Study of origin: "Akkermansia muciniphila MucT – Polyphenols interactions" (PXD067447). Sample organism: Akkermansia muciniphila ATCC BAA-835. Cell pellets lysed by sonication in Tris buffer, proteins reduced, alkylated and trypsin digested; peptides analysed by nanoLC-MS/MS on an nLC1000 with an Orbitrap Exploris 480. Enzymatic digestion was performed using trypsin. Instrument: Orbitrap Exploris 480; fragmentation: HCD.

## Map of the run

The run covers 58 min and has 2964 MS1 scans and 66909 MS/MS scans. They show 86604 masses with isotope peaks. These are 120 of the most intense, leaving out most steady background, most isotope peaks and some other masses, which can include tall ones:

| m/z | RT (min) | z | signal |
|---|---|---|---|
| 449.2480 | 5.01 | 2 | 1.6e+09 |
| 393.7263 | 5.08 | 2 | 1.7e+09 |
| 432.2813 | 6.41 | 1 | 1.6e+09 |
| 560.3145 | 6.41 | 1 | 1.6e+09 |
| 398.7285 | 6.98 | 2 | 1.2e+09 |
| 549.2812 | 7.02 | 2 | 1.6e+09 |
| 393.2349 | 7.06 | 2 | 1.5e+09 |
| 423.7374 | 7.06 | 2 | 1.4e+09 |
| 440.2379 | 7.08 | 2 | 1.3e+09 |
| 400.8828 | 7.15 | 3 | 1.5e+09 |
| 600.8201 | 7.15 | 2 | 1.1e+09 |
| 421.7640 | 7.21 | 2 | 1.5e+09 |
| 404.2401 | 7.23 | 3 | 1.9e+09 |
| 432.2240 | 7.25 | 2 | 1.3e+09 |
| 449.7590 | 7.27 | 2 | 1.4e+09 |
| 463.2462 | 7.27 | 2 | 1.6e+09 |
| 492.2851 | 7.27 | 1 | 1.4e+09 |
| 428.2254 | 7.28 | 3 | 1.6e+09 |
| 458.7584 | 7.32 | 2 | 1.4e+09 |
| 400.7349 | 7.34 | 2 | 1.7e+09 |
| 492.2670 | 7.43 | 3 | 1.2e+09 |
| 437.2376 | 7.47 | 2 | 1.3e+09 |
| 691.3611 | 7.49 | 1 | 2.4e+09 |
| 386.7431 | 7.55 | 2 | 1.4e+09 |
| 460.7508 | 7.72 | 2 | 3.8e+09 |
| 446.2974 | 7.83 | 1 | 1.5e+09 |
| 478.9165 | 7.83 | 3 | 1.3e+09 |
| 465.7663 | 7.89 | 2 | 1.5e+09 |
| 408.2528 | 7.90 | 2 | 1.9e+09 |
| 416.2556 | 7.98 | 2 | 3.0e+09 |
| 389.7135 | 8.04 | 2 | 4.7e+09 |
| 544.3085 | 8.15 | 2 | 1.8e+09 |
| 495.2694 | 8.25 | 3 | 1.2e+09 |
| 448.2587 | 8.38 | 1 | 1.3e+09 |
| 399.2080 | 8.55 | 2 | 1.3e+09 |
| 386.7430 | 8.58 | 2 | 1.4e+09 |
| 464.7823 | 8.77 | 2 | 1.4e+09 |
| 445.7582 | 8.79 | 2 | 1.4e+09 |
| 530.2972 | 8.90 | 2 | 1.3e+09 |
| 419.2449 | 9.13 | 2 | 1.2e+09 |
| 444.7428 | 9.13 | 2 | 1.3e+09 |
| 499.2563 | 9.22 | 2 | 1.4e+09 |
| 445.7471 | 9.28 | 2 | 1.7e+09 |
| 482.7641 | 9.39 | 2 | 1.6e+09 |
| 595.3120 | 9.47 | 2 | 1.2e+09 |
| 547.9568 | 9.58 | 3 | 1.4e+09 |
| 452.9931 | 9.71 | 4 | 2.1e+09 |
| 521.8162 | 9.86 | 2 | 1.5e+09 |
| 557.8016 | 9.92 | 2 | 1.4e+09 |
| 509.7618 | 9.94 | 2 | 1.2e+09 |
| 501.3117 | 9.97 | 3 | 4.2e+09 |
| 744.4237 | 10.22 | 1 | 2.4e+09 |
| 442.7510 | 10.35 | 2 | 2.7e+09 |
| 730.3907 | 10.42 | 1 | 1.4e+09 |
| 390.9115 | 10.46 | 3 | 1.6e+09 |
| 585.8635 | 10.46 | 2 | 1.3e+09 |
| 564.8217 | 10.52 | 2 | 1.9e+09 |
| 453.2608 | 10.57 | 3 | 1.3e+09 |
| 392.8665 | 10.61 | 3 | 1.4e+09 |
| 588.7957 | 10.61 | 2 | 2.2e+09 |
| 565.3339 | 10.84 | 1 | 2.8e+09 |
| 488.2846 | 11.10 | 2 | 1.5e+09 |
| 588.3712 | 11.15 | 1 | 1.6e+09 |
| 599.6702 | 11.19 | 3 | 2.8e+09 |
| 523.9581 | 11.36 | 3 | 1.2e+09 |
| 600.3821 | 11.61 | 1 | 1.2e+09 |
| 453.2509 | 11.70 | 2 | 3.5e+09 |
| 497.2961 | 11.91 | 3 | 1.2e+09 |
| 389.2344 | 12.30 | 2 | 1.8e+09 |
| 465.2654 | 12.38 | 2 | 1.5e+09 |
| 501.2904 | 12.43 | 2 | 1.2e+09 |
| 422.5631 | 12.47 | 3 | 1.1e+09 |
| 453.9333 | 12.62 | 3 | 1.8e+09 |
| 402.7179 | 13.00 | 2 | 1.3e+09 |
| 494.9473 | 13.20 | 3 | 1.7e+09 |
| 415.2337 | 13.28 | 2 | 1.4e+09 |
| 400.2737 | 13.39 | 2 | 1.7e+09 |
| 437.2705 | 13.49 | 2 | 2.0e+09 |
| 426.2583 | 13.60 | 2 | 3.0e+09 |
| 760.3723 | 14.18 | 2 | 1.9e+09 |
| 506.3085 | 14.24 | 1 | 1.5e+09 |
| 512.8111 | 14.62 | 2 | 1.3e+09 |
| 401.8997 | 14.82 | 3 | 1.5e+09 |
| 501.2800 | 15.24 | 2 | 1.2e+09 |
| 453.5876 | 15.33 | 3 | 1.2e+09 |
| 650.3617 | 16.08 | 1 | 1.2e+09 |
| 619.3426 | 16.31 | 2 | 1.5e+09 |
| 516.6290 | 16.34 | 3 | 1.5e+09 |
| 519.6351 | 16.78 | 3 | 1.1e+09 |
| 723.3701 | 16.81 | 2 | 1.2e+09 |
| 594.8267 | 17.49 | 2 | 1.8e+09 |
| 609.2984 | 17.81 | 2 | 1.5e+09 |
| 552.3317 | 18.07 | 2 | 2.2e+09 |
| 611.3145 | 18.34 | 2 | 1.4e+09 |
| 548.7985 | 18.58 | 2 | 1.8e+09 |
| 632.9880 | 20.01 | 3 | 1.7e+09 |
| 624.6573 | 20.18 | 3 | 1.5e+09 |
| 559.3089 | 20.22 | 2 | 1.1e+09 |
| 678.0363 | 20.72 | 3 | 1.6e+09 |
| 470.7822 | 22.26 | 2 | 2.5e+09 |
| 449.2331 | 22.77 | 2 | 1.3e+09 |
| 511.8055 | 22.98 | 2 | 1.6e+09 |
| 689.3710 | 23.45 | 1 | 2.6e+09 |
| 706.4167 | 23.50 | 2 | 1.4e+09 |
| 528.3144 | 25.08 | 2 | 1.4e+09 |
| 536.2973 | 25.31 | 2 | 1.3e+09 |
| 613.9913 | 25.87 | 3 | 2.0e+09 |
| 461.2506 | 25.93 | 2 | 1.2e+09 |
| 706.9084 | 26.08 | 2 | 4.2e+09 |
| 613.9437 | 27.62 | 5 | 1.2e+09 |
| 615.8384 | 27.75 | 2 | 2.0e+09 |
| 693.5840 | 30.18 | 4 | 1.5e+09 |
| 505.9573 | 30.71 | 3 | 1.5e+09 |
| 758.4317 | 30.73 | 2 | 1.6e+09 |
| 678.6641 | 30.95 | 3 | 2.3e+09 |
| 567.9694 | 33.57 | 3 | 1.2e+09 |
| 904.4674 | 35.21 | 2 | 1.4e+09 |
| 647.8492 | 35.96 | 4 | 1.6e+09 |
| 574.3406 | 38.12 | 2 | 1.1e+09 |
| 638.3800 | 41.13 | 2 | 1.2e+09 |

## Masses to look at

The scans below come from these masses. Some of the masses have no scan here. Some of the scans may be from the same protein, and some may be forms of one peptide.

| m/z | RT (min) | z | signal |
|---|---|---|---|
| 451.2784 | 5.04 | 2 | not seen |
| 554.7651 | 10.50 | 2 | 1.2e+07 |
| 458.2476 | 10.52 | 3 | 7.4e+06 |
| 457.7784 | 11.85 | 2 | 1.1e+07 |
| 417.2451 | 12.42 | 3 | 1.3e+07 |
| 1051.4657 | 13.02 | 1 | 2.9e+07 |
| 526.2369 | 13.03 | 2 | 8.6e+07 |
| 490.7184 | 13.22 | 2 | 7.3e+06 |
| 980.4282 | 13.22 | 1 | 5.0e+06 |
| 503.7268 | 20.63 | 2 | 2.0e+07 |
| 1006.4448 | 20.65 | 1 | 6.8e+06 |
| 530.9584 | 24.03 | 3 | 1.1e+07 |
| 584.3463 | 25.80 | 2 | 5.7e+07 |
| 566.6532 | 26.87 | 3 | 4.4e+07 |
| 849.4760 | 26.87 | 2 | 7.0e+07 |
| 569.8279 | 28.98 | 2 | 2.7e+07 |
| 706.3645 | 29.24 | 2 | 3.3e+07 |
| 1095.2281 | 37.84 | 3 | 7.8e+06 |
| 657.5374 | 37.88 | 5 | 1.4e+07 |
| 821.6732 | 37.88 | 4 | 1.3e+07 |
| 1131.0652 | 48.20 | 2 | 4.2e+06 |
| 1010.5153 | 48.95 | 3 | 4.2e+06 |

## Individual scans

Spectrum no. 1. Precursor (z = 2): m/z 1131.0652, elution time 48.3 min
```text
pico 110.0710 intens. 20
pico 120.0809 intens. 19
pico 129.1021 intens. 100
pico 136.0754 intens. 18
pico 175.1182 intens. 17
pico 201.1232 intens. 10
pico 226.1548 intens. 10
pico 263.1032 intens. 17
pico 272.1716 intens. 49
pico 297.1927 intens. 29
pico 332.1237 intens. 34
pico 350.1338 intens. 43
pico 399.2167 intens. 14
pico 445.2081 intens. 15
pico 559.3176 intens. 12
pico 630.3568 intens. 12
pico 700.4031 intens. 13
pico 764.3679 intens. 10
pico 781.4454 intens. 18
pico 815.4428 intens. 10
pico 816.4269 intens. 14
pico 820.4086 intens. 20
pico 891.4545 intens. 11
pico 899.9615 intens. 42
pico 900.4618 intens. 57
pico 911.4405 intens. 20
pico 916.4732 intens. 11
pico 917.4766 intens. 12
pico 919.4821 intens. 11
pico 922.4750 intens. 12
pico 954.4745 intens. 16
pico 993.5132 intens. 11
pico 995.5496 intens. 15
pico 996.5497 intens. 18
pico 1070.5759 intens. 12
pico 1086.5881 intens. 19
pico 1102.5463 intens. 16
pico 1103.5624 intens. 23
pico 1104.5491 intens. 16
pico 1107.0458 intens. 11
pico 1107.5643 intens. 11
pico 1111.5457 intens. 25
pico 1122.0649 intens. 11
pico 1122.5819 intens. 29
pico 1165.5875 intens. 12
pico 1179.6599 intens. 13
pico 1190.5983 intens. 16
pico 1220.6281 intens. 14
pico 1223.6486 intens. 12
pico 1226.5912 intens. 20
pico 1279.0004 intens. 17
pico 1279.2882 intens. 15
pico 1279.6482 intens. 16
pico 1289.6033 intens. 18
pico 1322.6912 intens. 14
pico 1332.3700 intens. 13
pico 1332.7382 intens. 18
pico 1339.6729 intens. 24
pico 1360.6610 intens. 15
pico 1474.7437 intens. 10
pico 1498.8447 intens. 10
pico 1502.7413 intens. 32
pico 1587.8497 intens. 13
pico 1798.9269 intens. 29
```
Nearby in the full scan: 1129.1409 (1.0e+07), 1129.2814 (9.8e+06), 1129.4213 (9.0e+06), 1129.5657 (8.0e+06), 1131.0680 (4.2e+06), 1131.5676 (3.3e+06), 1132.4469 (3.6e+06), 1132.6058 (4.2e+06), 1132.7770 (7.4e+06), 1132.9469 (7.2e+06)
Peak identities:
900.46	y15 2+ M+1
350.13	b3
899.96	y15 2+
332.12	b3-H2O
1502.74	y12
1798.93	y15
297.19	int PAK
1111.55	y9
1339.67	y11
911.44	y7
1226.59	y10
120.08	imm(F)
136.08	imm(Y)
263.10	b2
175.12	y1
445.21	b4-H2O
922.48	b8
1122.06	precursor-H2O 2+
891.45	y15-NH3 2+
764.37	y6
Proposed sequence: DFSIPAKYLDTVFFAEQNR, probability 99%
Source protein: Uncharacterized protein (Amuc_1988, B2UNT3)

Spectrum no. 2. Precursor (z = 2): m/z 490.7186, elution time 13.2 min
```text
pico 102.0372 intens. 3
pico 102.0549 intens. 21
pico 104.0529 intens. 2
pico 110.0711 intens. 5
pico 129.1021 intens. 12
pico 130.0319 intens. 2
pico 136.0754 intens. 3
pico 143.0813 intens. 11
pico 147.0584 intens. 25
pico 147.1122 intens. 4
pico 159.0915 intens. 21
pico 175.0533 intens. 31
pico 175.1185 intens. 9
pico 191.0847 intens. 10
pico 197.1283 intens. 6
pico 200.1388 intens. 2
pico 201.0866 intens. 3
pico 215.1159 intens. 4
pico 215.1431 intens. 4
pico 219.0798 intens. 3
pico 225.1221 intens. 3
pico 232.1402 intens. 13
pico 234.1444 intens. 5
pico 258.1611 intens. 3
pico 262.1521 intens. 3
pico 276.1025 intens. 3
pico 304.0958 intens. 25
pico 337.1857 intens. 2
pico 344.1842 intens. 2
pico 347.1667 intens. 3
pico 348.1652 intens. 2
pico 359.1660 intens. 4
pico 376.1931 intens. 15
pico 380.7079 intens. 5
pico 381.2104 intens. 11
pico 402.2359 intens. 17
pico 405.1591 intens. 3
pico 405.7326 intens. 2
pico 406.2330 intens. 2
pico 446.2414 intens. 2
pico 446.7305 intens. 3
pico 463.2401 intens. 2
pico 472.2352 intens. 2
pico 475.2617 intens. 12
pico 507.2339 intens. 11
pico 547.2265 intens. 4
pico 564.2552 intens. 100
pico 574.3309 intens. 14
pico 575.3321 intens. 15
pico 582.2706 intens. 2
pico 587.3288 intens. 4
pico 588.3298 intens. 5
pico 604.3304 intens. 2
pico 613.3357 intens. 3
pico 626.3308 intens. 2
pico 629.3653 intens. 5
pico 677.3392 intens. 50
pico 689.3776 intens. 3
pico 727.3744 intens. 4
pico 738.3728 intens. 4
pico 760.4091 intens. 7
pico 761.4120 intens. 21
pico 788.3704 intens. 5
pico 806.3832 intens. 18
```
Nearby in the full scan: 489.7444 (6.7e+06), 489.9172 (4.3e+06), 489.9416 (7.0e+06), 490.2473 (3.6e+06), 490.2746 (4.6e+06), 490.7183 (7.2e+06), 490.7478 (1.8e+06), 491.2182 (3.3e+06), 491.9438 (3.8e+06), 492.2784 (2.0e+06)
Peak identities:
564.26	y5
677.34	y6
175.05	b2
304.10	b3
147.06	a2
102.05	imm(E)
806.38	y7
376.19	y3
507.23	y4
175.12	y1
788.37	y7-H2O
547.23	y5-NH3
359.17	y3-NH3
201.09	int AE
262.15	y2
276.10	a3
104.05	imm(M)
Proposed sequence: CAELGMNSR, probability 99%
Source protein: Bifunctional protein FolD (folD, B2UM17)
Another precursor seems to contribute: SMWVKDGR, 2+, precursor 489.74. Ions: b2 219.08, y2 232.14, y3 347.17, b3 405.16, y4 475.26, y5 574.33, y6 760.41

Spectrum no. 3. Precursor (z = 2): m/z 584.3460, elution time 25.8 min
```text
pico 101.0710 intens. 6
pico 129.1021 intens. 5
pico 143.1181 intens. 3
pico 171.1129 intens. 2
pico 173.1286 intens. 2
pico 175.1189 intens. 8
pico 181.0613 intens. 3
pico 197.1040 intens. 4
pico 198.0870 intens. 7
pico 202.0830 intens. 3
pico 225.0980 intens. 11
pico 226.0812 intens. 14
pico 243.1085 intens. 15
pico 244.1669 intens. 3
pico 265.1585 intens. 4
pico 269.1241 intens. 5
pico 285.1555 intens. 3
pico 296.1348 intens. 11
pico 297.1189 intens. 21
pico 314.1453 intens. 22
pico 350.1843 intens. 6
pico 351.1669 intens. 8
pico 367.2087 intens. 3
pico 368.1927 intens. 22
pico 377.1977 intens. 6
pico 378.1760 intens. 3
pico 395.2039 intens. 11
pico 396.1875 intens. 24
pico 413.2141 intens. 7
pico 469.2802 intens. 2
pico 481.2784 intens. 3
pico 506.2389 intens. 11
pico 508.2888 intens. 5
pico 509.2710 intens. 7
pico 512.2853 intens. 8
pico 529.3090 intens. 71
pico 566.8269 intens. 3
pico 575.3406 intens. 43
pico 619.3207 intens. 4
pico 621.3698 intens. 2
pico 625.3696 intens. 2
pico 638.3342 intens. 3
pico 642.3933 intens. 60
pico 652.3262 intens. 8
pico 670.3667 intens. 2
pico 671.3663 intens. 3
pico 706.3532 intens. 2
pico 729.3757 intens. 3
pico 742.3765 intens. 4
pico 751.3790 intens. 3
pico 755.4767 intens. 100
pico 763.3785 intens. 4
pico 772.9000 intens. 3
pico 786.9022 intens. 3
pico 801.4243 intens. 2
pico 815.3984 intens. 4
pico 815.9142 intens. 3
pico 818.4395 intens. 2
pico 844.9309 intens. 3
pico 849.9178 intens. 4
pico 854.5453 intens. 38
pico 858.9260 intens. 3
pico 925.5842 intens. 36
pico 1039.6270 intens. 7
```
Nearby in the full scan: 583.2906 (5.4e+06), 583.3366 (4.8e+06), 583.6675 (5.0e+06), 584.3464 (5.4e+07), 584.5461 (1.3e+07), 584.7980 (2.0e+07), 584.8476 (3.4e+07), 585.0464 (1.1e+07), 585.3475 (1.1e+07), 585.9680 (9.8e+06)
Peak identities:
755.48	y7
529.31	y5
642.39	y6
575.34	precursor-H2O 2+
854.55	y8
925.58	y9
396.19	b4-NH3
314.15	b3
297.12	b3-NH3
243.11	b2
226.08	b2-NH3
225.10	b2-H2O
296.13	b3-H2O
395.20	b4-H2O
512.29	y5-NH3
175.12	y1
509.27	b5-NH3
1039.63	y10
413.21	b4
101.07	a1
508.29	b5-H2O
265.16	y5 2+
285.16	int NAV
143.12	int AV-CO
621.37	b6-H2O
625.37	y6-NH3
171.11	int AV
Proposed sequence: QNAVILPSGIR, probability 99%
Source protein: Uncharacterized protein (Amuc_1988, B2UNT3)
Another precursor seems to contribute: VKERGDRWFEPTAGSLEAMR, 4+, precursor 584.55. Ions: y3 377.20, y4 506.24, y5 619.32, y6 706.35, y7 763.38

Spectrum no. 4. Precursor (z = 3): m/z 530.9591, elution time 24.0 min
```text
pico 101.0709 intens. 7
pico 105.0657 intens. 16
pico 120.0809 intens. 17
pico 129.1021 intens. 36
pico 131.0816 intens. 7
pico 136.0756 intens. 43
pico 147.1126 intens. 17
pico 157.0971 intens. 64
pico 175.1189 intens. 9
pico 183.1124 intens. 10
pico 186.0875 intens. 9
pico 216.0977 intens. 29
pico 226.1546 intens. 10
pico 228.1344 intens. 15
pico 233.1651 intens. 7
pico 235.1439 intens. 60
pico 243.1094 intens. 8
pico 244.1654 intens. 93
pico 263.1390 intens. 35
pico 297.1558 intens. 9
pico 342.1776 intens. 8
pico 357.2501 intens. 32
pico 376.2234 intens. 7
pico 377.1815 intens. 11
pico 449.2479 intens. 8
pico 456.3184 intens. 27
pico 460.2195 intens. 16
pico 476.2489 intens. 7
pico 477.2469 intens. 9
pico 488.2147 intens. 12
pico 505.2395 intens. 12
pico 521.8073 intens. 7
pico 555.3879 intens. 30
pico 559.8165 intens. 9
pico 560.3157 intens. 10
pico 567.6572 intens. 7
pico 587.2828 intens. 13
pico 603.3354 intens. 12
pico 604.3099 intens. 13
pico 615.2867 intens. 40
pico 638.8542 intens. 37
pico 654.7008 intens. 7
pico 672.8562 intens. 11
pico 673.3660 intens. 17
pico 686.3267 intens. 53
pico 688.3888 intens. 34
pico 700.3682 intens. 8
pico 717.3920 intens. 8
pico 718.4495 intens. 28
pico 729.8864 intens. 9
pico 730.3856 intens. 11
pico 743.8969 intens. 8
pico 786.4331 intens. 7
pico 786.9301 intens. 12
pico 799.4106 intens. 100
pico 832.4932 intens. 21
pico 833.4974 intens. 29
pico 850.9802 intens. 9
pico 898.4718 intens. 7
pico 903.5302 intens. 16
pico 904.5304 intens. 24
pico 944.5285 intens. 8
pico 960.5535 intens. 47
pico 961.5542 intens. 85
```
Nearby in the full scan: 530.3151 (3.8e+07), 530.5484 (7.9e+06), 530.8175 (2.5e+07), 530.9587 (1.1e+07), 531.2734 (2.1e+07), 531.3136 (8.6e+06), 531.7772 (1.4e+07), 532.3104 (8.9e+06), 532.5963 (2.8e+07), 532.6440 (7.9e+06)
Peak identities:
638.85	y11 2+
129.10	y1-H2O
688.39	y12 2+
216.10	b2
147.11	y1
120.08	imm(F)
603.34	y10 2+
297.16	b3-H2O
743.90	y13-NH3 2+
101.07	imm(Q)
Proposed sequence: SQVAGFRLNTLQEK, probability 90%
Source protein: Uncharacterized protein (Amuc_1988, B2UNT3)
Another precursor seems to contribute: VGANYVVLPK, 2+, precursor 530.31. Ions: b2 157.10, b3 228.13, y2 244.17, b4 342.18, y3 357.25, y4 456.32, b5 505.24, y5 555.39, b6 604.31, y6 718.45, y7 832.49, y8 903.53, y9 960.55

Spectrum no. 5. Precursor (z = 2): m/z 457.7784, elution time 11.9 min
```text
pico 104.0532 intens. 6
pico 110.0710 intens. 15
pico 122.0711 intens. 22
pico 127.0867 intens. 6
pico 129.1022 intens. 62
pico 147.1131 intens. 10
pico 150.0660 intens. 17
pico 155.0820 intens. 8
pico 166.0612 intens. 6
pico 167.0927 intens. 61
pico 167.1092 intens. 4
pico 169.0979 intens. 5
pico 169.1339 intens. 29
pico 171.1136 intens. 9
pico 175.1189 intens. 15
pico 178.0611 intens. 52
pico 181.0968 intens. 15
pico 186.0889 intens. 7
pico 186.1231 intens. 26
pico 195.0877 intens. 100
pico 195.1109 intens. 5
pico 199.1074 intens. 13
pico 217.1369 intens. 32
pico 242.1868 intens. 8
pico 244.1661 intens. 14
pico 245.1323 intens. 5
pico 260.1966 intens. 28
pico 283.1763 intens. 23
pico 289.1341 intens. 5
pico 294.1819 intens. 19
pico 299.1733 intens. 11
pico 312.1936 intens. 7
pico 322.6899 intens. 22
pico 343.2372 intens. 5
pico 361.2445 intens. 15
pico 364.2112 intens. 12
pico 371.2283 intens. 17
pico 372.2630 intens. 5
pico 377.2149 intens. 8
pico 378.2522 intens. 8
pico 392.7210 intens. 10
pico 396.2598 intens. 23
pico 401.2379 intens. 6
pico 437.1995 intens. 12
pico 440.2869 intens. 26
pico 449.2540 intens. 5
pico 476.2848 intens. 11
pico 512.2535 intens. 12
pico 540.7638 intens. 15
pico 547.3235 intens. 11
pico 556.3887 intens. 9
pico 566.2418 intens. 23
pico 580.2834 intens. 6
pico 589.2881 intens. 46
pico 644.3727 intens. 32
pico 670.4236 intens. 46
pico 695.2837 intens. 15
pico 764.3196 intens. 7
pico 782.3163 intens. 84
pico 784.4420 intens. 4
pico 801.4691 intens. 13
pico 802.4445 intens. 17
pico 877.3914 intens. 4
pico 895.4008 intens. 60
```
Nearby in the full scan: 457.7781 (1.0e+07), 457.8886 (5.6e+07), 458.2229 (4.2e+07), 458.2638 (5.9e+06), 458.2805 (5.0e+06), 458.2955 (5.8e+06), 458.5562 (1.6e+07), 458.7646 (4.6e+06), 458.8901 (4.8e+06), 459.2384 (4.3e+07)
Peak identities:
129.10	y1-H2O
670.42	y6
217.14	a2
244.17	y2
801.47	y7
392.72	y7-NH3 2+
147.11	y1
556.39	y5
401.24	y7 2+
104.05	imm(M)
245.13	b2
372.26	y3
784.44	y7-NH3
Proposed sequence: LMNALKPK, probability 90%
Source protein: Uncharacterized protein (Amuc_1988, B2UNT3)
Another precursor seems to contribute: GHPGKLSEEMMR, 3+, precursor 457.89. Ions: y1 175.12, b2 195.09, y3 437.20, y4 566.24, y5 695.28, y6 782.32, y7 895.40

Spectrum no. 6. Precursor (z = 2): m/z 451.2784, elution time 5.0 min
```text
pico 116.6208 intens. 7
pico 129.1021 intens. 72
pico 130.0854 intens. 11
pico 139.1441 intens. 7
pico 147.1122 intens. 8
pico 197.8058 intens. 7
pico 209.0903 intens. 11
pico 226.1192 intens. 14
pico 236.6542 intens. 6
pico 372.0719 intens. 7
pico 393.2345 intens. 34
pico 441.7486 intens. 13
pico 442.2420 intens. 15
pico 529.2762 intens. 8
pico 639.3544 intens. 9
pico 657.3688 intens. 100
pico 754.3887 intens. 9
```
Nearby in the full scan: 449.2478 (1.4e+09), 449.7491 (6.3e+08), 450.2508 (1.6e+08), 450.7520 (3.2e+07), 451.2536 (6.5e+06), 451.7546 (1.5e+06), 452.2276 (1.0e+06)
Peak identities: -
Proposed sequence: no reliable match

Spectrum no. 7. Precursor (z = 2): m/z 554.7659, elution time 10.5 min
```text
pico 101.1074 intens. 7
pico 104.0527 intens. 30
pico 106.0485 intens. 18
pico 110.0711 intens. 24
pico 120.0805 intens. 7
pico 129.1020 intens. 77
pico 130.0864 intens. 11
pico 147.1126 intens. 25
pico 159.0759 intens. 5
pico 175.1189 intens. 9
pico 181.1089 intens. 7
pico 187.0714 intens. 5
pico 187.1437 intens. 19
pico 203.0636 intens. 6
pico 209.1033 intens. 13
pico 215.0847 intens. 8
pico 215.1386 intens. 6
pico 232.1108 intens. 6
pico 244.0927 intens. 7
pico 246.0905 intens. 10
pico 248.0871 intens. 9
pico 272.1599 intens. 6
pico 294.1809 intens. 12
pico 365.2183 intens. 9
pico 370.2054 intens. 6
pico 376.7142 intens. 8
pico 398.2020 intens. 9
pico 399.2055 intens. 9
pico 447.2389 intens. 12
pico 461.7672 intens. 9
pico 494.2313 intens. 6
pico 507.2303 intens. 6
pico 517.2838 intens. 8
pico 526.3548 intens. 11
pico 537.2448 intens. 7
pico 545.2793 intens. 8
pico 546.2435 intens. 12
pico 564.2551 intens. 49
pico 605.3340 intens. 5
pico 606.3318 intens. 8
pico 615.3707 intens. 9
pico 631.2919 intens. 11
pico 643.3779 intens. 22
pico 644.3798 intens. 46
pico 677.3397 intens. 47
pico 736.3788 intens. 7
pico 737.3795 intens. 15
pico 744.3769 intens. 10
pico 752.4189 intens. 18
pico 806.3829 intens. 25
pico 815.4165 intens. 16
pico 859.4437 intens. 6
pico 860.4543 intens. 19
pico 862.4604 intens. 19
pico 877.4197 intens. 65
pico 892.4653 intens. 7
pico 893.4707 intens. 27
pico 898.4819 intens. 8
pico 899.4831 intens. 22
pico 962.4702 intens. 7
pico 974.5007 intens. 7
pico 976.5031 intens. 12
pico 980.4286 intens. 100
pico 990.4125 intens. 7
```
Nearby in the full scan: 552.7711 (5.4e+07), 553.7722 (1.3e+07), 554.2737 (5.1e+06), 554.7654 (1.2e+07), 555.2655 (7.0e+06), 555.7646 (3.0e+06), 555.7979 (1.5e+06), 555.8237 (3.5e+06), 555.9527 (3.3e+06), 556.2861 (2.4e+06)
Relative to scan 2, this peptide measures about 128.09 Da heavier. The peaks in common include scan 2's y1, y4, y5, y6 and y7.
Peak identities:
980.43	y9
877.42	y8
564.26	y5
677.34	y6
104.05	imm(M)
806.38	y7
175.12	y1
545.28	b5
215.08	b2-NH3
517.28	a5
101.11	a1
232.11	b2
507.23	y4
Proposed sequence: KCAELGMNSR, probability 99%
Source protein: Bifunctional protein FolD (folD, B2UM17)

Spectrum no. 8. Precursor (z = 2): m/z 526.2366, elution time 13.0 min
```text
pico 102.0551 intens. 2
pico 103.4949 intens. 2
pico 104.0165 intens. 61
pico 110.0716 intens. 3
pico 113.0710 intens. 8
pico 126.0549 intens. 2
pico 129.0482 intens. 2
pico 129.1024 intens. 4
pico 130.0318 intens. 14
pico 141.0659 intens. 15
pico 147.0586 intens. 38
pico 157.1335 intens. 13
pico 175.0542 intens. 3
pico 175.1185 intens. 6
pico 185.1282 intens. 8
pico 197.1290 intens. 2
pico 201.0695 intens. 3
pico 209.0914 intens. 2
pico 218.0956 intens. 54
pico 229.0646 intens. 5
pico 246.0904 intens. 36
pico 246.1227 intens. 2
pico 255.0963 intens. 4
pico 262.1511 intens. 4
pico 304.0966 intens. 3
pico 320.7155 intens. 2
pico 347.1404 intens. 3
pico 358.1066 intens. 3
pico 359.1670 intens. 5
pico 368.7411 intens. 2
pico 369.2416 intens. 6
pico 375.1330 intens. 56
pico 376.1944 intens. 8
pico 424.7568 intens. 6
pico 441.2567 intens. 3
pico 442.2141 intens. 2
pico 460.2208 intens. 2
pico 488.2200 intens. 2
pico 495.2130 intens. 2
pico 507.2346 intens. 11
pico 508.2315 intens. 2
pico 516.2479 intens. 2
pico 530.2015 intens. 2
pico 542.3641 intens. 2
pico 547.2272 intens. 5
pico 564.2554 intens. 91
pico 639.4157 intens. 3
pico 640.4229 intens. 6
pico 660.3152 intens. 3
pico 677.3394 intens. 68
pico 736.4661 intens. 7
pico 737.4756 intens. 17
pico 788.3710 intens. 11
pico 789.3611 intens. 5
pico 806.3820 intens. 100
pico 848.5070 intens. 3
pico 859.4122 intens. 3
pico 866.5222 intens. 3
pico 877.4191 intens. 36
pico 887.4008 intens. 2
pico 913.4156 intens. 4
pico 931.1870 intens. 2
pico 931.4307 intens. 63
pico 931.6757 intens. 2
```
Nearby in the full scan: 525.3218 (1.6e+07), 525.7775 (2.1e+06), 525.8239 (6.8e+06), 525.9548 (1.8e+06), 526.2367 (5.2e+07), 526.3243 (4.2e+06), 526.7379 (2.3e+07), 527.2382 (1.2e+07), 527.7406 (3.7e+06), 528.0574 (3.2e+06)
Relative to scan 2, the neutral mass is about 71.04 Da heavier. The peaks in common include scan 2's y1, y2, y3, y4, y5, y6 and y7. Moved by the same mass: scan 2's b2 to 246.09, b3 to 375.13.
Peak identities:
806.38	y7
564.26	y5
677.34	y6
375.13	b3
218.10	a2
147.06	a1
246.09	b2
877.42	y8
788.37	y7-H2O
507.23	y4
376.19	y3
175.12	y1
789.36	y7-NH3
359.17	y3-NH3
547.23	y5-NH3
262.15	y2
660.32	y6-NH3
859.41	y8-H2O
347.14	a3
488.22	b4
102.06	imm(E)
460.22	a4
Proposed sequence: C[+71.0371]AELGMNSR, probability 90%
Source protein: Bifunctional protein FolD (folD, B2UM17)

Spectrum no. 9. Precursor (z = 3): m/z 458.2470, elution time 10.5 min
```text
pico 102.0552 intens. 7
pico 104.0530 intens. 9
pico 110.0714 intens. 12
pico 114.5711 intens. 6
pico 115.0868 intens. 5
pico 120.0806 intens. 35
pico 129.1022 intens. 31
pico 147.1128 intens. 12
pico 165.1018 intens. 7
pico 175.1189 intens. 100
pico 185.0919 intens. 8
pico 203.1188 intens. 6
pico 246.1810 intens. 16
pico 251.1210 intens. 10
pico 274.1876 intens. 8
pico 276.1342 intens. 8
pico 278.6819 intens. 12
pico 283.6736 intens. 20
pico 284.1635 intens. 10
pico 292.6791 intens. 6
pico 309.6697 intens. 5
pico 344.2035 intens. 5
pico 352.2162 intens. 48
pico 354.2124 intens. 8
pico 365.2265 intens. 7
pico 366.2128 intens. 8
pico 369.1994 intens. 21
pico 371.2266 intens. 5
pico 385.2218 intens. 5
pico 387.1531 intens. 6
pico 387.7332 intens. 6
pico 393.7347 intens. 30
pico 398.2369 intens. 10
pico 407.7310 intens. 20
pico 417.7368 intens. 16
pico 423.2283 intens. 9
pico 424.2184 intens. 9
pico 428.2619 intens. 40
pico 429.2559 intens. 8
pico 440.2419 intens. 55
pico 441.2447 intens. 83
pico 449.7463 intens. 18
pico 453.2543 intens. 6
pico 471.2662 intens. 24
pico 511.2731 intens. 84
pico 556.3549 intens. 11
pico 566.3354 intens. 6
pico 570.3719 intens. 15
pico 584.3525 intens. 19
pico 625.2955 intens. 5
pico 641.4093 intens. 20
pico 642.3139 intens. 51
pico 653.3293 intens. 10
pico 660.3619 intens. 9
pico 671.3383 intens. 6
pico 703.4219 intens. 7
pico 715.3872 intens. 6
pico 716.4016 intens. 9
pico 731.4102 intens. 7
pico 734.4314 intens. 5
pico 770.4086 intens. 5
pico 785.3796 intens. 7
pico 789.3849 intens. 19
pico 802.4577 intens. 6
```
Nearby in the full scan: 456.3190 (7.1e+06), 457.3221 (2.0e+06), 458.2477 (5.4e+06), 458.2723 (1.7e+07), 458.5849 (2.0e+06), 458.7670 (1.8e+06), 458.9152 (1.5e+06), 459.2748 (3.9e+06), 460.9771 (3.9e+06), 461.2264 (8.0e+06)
Peak identities:
175.12	y1
511.27	y5
440.24	y4
642.31	y6
120.08	imm(F)
471.27	b4
369.20	y3
283.67	b5-H2O 2+
789.38	y7
584.35	b5
110.07	imm(H)
556.35	a5
284.16	b5-NH3 2+
104.05	imm(M)
366.21	b6 2+
703.42	a6
731.41	b6
453.25	b4-H2O
566.34	b5-H2O
292.68	b5 2+
625.30	y6-NH3
Proposed sequence: ARDKIFMAAGHR, probability 99%
Source protein: Uncharacterized protein (Amuc_1988, B2UNT3)

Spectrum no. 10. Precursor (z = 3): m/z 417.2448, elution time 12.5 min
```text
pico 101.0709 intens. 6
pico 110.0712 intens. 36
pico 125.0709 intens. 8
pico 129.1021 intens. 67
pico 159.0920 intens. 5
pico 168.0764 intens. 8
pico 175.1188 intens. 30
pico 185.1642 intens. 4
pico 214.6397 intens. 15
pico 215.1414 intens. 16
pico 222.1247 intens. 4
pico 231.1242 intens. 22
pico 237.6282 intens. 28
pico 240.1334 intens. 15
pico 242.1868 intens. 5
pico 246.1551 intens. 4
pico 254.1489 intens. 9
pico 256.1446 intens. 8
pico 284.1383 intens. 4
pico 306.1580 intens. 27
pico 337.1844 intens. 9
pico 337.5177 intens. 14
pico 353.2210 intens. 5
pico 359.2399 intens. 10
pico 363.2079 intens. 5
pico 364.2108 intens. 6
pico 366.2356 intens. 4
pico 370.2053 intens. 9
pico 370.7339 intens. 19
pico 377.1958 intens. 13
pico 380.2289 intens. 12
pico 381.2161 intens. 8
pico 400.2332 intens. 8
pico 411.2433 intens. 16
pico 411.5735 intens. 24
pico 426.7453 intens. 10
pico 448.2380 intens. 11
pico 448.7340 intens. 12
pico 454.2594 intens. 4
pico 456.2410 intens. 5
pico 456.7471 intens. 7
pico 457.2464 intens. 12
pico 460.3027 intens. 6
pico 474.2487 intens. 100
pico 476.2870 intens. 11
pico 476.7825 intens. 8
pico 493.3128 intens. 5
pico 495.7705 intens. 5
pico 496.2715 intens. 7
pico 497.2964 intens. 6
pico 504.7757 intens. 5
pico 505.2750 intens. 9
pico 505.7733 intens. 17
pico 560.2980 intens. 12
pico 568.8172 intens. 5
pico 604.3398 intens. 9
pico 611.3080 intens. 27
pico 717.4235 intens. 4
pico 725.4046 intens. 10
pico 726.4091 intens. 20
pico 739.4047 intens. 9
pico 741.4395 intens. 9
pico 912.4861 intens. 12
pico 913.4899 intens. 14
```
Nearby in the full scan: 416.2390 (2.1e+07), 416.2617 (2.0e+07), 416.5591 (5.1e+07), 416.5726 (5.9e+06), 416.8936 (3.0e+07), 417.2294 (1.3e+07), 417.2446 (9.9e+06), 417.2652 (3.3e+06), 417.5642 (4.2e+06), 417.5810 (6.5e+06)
Peak identities:
474.25	y4
110.07	imm(H)
175.12	y1
237.63	y4 2+
306.16	y2
611.31	y5
411.57	precursor-NH3 3+
411.24	precursor-H2O 3+
377.20	y3
380.23	b4-H2O
426.75	y7 2+
370.21	y6 2+
739.40	y6
381.22	b4-NH3
168.08	b2-H2O
101.07	a1
242.19	int IK
456.24	y4-H2O
493.31	b5-H2O
Proposed sequence: QGIVIKHPAMR, probability 99%
Source protein: Uncharacterized protein (Amuc_1988, B2UNT3)

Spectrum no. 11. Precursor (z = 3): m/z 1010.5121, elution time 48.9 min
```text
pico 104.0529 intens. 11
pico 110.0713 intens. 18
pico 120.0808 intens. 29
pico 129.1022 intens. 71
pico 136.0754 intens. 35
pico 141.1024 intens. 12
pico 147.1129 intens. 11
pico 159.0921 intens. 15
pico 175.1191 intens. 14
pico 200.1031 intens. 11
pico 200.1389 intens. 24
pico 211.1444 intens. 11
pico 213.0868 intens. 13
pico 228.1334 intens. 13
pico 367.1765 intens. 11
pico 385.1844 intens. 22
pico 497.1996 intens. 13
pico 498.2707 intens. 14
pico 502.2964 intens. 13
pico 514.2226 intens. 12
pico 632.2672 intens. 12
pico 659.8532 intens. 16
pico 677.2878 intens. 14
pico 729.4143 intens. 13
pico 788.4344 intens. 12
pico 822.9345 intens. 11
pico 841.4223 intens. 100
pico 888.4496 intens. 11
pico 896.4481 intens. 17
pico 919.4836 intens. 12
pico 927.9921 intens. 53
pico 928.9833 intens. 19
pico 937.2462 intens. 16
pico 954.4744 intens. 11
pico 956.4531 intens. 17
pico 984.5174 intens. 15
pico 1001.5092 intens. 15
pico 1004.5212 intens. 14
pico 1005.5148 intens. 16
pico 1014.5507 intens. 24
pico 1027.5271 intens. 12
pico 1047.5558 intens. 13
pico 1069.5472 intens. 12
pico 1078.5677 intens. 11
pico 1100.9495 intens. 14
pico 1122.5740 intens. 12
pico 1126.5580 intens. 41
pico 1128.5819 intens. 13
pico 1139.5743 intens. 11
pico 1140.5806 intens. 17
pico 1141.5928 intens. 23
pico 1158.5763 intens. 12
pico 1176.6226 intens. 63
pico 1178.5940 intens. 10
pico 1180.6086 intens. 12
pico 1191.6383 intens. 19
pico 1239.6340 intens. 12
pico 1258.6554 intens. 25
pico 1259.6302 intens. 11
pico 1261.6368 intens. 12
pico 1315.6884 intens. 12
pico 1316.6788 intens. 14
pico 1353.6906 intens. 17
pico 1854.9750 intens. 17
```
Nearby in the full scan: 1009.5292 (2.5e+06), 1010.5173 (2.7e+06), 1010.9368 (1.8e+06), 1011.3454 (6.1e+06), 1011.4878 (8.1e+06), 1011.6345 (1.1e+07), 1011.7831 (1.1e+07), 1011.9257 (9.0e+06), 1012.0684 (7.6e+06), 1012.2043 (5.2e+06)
Peak identities:
841.42	y7
1176.62	y20 2+
927.99	y16 2+
1126.56	y10
136.08	imm(Y)
120.08	imm(F)
200.14	int NI-CO
385.18	int PTW
956.45	y8
1353.69	y12
1854.98	y16
159.09	imm(W)
984.52	y17 2+
498.27	int PTWI
677.29	b6
1004.52	precursor-NH3 3+
175.12	y1
497.20	b5-NH3
213.09	int DP
228.13	int NI
1315.69	y22 2+
1069.55	y9
1239.63	y11
919.48	y16-NH3 2+
514.22	b5
822.93	y14 2+
211.14	int IP
367.18	int PTW-H2O
Proposed sequence: LGNNDYPTWIPLYKNIGLDPSSFTFR at M+1, probability 99%
Source protein: Uncharacterized protein (Amuc_1988, B2UNT3)

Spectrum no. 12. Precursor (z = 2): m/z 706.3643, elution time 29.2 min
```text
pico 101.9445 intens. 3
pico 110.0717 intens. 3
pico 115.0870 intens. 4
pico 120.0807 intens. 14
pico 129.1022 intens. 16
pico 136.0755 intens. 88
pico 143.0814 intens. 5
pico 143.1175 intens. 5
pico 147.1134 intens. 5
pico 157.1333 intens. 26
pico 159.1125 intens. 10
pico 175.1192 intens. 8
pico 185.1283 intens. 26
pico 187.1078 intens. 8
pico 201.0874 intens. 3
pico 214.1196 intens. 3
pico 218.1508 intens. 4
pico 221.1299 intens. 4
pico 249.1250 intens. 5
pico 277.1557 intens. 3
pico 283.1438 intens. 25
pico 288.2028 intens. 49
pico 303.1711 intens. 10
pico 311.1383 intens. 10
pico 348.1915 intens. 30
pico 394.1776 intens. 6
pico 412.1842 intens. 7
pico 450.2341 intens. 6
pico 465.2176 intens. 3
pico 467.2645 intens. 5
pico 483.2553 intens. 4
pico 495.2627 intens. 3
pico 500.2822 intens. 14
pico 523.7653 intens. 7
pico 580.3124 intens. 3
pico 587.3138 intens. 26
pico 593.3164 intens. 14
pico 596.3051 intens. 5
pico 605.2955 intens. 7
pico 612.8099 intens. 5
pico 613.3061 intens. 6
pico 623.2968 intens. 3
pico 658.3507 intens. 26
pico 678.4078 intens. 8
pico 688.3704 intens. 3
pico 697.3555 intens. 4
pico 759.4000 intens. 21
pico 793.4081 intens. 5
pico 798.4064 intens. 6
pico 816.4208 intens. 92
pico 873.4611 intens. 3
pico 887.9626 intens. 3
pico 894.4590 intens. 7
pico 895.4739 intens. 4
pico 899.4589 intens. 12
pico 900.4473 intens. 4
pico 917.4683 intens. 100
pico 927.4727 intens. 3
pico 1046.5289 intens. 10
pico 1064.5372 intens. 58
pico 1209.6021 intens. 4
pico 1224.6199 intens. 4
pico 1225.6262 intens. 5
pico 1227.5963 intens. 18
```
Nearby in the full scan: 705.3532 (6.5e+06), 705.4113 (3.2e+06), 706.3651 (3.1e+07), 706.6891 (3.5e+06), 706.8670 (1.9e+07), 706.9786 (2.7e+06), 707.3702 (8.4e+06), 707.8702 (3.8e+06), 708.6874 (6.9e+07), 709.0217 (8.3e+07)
Peak identities:
917.47	y9
816.42	y8
136.08	imm(Y)
1064.54	y10
288.20	y2
348.19	b3
157.13	a2
587.31	y5
658.35	y6
185.13	b2
283.14	int YF-CO
759.40	y7
1227.60	y11
120.08	imm(F)
500.28	y4
899.46	y9-H2O
1046.53	y10-H2O
311.14	int YF
175.12	y1
605.30	y11-H2O 2+
523.77	y10-H2O 2+
412.18	int YFT
450.23	y9-H2O 2+
798.41	y8-H2O
394.18	int YFT-H2O
249.13	int FT
467.26	a4
596.31	b5
483.26	y4-NH3
900.45	y9-NH3
697.36	precursor-H2O 2+
221.13	int FT-CO
495.26	b4
277.16	int LY
Proposed sequence: ALYFTGTASPDLR, probability 99%
Source protein: Uncharacterized protein (Amuc_1988, B2UNT3)

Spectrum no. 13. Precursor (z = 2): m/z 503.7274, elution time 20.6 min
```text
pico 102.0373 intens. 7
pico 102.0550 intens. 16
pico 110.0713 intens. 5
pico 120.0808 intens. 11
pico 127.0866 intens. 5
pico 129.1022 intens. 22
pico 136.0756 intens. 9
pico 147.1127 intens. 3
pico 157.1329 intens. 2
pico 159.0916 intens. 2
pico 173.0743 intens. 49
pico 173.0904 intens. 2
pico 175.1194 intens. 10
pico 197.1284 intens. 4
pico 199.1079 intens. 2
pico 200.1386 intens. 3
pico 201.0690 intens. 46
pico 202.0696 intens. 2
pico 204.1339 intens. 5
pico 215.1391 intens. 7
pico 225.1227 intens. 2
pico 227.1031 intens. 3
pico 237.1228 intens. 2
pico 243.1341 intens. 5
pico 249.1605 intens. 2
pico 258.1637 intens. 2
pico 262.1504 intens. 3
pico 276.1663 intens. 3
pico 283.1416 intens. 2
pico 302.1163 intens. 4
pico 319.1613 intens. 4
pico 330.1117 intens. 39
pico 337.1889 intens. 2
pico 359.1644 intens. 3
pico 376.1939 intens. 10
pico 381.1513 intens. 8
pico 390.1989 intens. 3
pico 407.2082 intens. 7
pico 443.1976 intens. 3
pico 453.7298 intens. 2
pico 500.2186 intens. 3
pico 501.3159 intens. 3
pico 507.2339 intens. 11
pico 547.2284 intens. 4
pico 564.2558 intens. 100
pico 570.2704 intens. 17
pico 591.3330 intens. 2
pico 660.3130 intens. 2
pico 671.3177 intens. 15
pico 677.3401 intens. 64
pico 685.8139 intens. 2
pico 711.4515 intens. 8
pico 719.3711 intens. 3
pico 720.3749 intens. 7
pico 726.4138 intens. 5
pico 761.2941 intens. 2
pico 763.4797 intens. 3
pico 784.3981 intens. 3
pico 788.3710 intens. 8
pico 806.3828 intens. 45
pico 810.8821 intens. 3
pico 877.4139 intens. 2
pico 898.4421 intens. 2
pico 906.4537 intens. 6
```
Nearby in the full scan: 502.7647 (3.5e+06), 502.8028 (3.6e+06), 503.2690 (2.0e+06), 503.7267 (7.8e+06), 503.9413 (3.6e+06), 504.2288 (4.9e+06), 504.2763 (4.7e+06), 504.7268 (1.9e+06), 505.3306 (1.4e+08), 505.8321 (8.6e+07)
Compared with scan 2, the neutral mass is about 26.02 Da heavier. Shared peaks include that scan's y1, y2, y3, y4, y5, y6 and y7. Moved by the same mass: scan 2's b2 to 201.07, b3 to 330.11.
Peak identities:
564.26	y5
677.34	y6
173.07	a2
201.07	b2
806.38	y7
330.11	b3
102.06	imm(E)
507.23	y4
376.19	y3
175.12	y1
788.37	y7-H2O
215.14	int EL-CO
102.04	a1
243.13	int EL
547.23	y5-NH3
302.12	a3
359.16	y3-NH3
443.20	b4
262.15	y2
500.22	b5
660.31	y6-NH3
877.41	y8
225.12	int EL-H2O
Proposed sequence: [+26.0157]-CAELGMNSR, probability 90%
Source protein: Bifunctional protein FolD (folD, B2UM17)

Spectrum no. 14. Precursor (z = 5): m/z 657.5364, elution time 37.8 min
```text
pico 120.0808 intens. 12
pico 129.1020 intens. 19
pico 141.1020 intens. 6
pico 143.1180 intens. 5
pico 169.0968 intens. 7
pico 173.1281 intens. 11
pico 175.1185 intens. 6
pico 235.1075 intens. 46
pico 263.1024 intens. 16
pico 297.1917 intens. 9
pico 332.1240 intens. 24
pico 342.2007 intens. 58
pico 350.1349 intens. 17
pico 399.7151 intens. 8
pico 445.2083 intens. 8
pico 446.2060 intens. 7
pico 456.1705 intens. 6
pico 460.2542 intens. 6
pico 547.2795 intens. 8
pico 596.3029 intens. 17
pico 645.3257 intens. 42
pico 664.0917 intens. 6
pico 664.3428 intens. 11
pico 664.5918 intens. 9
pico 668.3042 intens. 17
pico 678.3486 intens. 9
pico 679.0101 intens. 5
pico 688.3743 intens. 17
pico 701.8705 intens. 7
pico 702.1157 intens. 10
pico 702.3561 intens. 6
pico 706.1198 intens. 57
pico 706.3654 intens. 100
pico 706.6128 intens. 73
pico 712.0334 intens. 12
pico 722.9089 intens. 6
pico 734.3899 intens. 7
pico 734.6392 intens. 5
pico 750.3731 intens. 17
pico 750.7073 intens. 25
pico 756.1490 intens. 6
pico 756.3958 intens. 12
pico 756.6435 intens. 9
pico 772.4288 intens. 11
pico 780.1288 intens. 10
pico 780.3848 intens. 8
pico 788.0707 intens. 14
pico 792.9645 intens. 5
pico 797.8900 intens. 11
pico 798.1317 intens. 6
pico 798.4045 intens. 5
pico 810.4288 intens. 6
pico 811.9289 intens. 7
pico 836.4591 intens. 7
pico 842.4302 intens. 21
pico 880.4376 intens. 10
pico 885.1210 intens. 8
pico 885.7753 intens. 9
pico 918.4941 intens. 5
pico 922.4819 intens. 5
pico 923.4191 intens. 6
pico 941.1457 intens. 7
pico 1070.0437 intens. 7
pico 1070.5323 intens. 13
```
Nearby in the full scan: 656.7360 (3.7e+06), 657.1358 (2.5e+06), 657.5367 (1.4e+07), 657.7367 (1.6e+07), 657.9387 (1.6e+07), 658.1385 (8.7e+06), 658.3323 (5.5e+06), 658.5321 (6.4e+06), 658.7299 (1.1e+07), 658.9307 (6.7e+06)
Compared with scan 1, the neutral mass is about 1022.53 Da heavier. Recurring here: that scan's b2, b3 and y1.
Peak identities:
342.20	y6 2+
235.11	a2
645.33	y16 3+
750.71	y19 3+ M+1
332.12	b3-H2O
842.43	y21 3+
350.13	b3
596.30	y15 3+
750.37	y19 3+
263.10	b2
788.07	y20 3+
120.08	imm(F)
712.03	y18 3+
678.35	y17 3+
297.19	int PAK
399.72	y7 2+
885.12	y22 3+
445.21	b4-H2O
547.28	y14 3+
941.15	y24 3+
175.12	y1
460.25	int PAKY
Proposed sequence: DFSIPAKYLDTVFFAEQNRKDDSRPPAR, probability 99%
Source protein: Uncharacterized protein (Amuc_1988, B2UNT3)

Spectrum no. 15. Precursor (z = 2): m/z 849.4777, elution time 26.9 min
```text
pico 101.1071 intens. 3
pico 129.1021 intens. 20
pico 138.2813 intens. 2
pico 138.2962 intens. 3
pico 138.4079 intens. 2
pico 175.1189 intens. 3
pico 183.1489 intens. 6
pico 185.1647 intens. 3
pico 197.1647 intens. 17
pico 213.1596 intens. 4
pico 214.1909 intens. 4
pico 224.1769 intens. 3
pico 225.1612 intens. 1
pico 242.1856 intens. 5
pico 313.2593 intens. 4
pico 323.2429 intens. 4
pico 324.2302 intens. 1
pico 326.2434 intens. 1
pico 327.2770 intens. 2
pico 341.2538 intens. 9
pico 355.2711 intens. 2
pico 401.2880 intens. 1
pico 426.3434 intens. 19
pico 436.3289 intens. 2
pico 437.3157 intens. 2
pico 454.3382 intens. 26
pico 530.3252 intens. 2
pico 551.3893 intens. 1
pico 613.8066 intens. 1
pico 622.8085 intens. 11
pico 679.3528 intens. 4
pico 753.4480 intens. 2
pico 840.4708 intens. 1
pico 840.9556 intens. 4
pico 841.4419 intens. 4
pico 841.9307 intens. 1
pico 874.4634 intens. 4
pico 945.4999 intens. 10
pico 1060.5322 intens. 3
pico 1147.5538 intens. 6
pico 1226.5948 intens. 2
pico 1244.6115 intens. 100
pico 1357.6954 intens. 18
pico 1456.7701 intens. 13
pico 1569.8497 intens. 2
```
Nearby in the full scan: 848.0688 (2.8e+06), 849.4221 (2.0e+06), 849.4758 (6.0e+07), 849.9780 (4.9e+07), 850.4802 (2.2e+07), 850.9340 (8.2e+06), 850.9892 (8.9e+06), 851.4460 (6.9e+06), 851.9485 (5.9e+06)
Peak identities:
1244.61	y11
454.34	b4
426.34	a4
1357.70	y12
1456.77	y13
622.81	y11 2+
945.50	y8
341.25	b3
1147.55	y10
242.19	b2
214.19	a2
840.96	precursor-NH3 2+
323.24	b3-H2O
313.26	a3
679.35	y12 2+
213.16	int IV
874.46	y7
101.11	a1
175.12	y1
185.16	int IV-CO
1060.53	y9
224.18	b2-H2O
1226.59	y11-H2O
437.32	b4-NH3
530.33	y4
1569.85	y14
436.33	b4-H2O
753.45	b7
324.23	b3-NH3
840.47	precursor-H2O 2+
225.16	b2-NH3
401.29	y3
551.39	b5
326.24	int IVL
613.81	y11-H2O 2+
Proposed sequence: KIVLPSDASQEELLR, probability 99%
Source protein: Bifunctional protein FolD (folD, B2UM17)

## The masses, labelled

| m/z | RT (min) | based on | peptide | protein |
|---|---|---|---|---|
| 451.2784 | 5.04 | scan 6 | unknown | - |
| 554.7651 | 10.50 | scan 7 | KCAELGMNSR | folD |
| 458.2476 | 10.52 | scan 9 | ARDKIFMAAGHR | Uncharacterized protein (B2UNT3) |
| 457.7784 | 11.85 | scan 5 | LMNALKPK | Uncharacterized protein (B2UNT3) |
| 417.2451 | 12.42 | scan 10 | QGIVIKHPAMR | Uncharacterized protein (B2UNT3) |
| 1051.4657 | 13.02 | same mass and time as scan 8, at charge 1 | C[+71.0371]AELGMNSR | folD |
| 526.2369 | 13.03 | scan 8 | C[+71.0371]AELGMNSR | folD |
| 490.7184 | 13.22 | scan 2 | CAELGMNSR | folD |
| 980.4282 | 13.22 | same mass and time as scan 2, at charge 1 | CAELGMNSR | folD |
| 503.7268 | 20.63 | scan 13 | [+26.0157]-CAELGMNSR | folD |
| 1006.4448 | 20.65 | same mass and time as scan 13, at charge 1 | [+26.0157]-CAELGMNSR | folD |
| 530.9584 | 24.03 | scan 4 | SQVAGFRLNTLQEK | Uncharacterized protein (B2UNT3) |
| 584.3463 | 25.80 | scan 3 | QNAVILPSGIR | Uncharacterized protein (B2UNT3) |
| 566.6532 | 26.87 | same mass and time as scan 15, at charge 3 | KIVLPSDASQEELLR | folD |
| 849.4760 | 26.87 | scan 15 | KIVLPSDASQEELLR | folD |
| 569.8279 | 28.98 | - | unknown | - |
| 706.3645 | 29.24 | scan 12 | ALYFTGTASPDLR | Uncharacterized protein (B2UNT3) |
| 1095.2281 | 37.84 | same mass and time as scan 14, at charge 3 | DFSIPAKYLDTVFFAEQNRKDDSRPPAR | Uncharacterized protein (B2UNT3) |
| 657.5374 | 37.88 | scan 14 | DFSIPAKYLDTVFFAEQNRKDDSRPPAR | Uncharacterized protein (B2UNT3) |
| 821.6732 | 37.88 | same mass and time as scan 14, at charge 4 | DFSIPAKYLDTVFFAEQNRKDDSRPPAR | Uncharacterized protein (B2UNT3) |
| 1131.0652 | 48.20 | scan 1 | DFSIPAKYLDTVFFAEQNR | Uncharacterized protein (B2UNT3) |
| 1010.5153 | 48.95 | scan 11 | LGNNDYPTWIPLYKNIGLDPSSFTFR at M+1 | Uncharacterized protein (B2UNT3) |

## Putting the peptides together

- Scans 1, 3, 4, 5, 9, 10, 11, 12 and 14: 9 peptides of Uncharacterized protein (Amuc_1988, B2UNT3). These scans cover residues 45-91, 121-134, 165-172, 182-207 and 397-424 of its 480 residues.
- Scans 2, 7, 8, 13 and 15: 3 peptides of Bifunctional protein FolD (folD, B2UM17). These scans cover residues 54-78 of its 291 residues.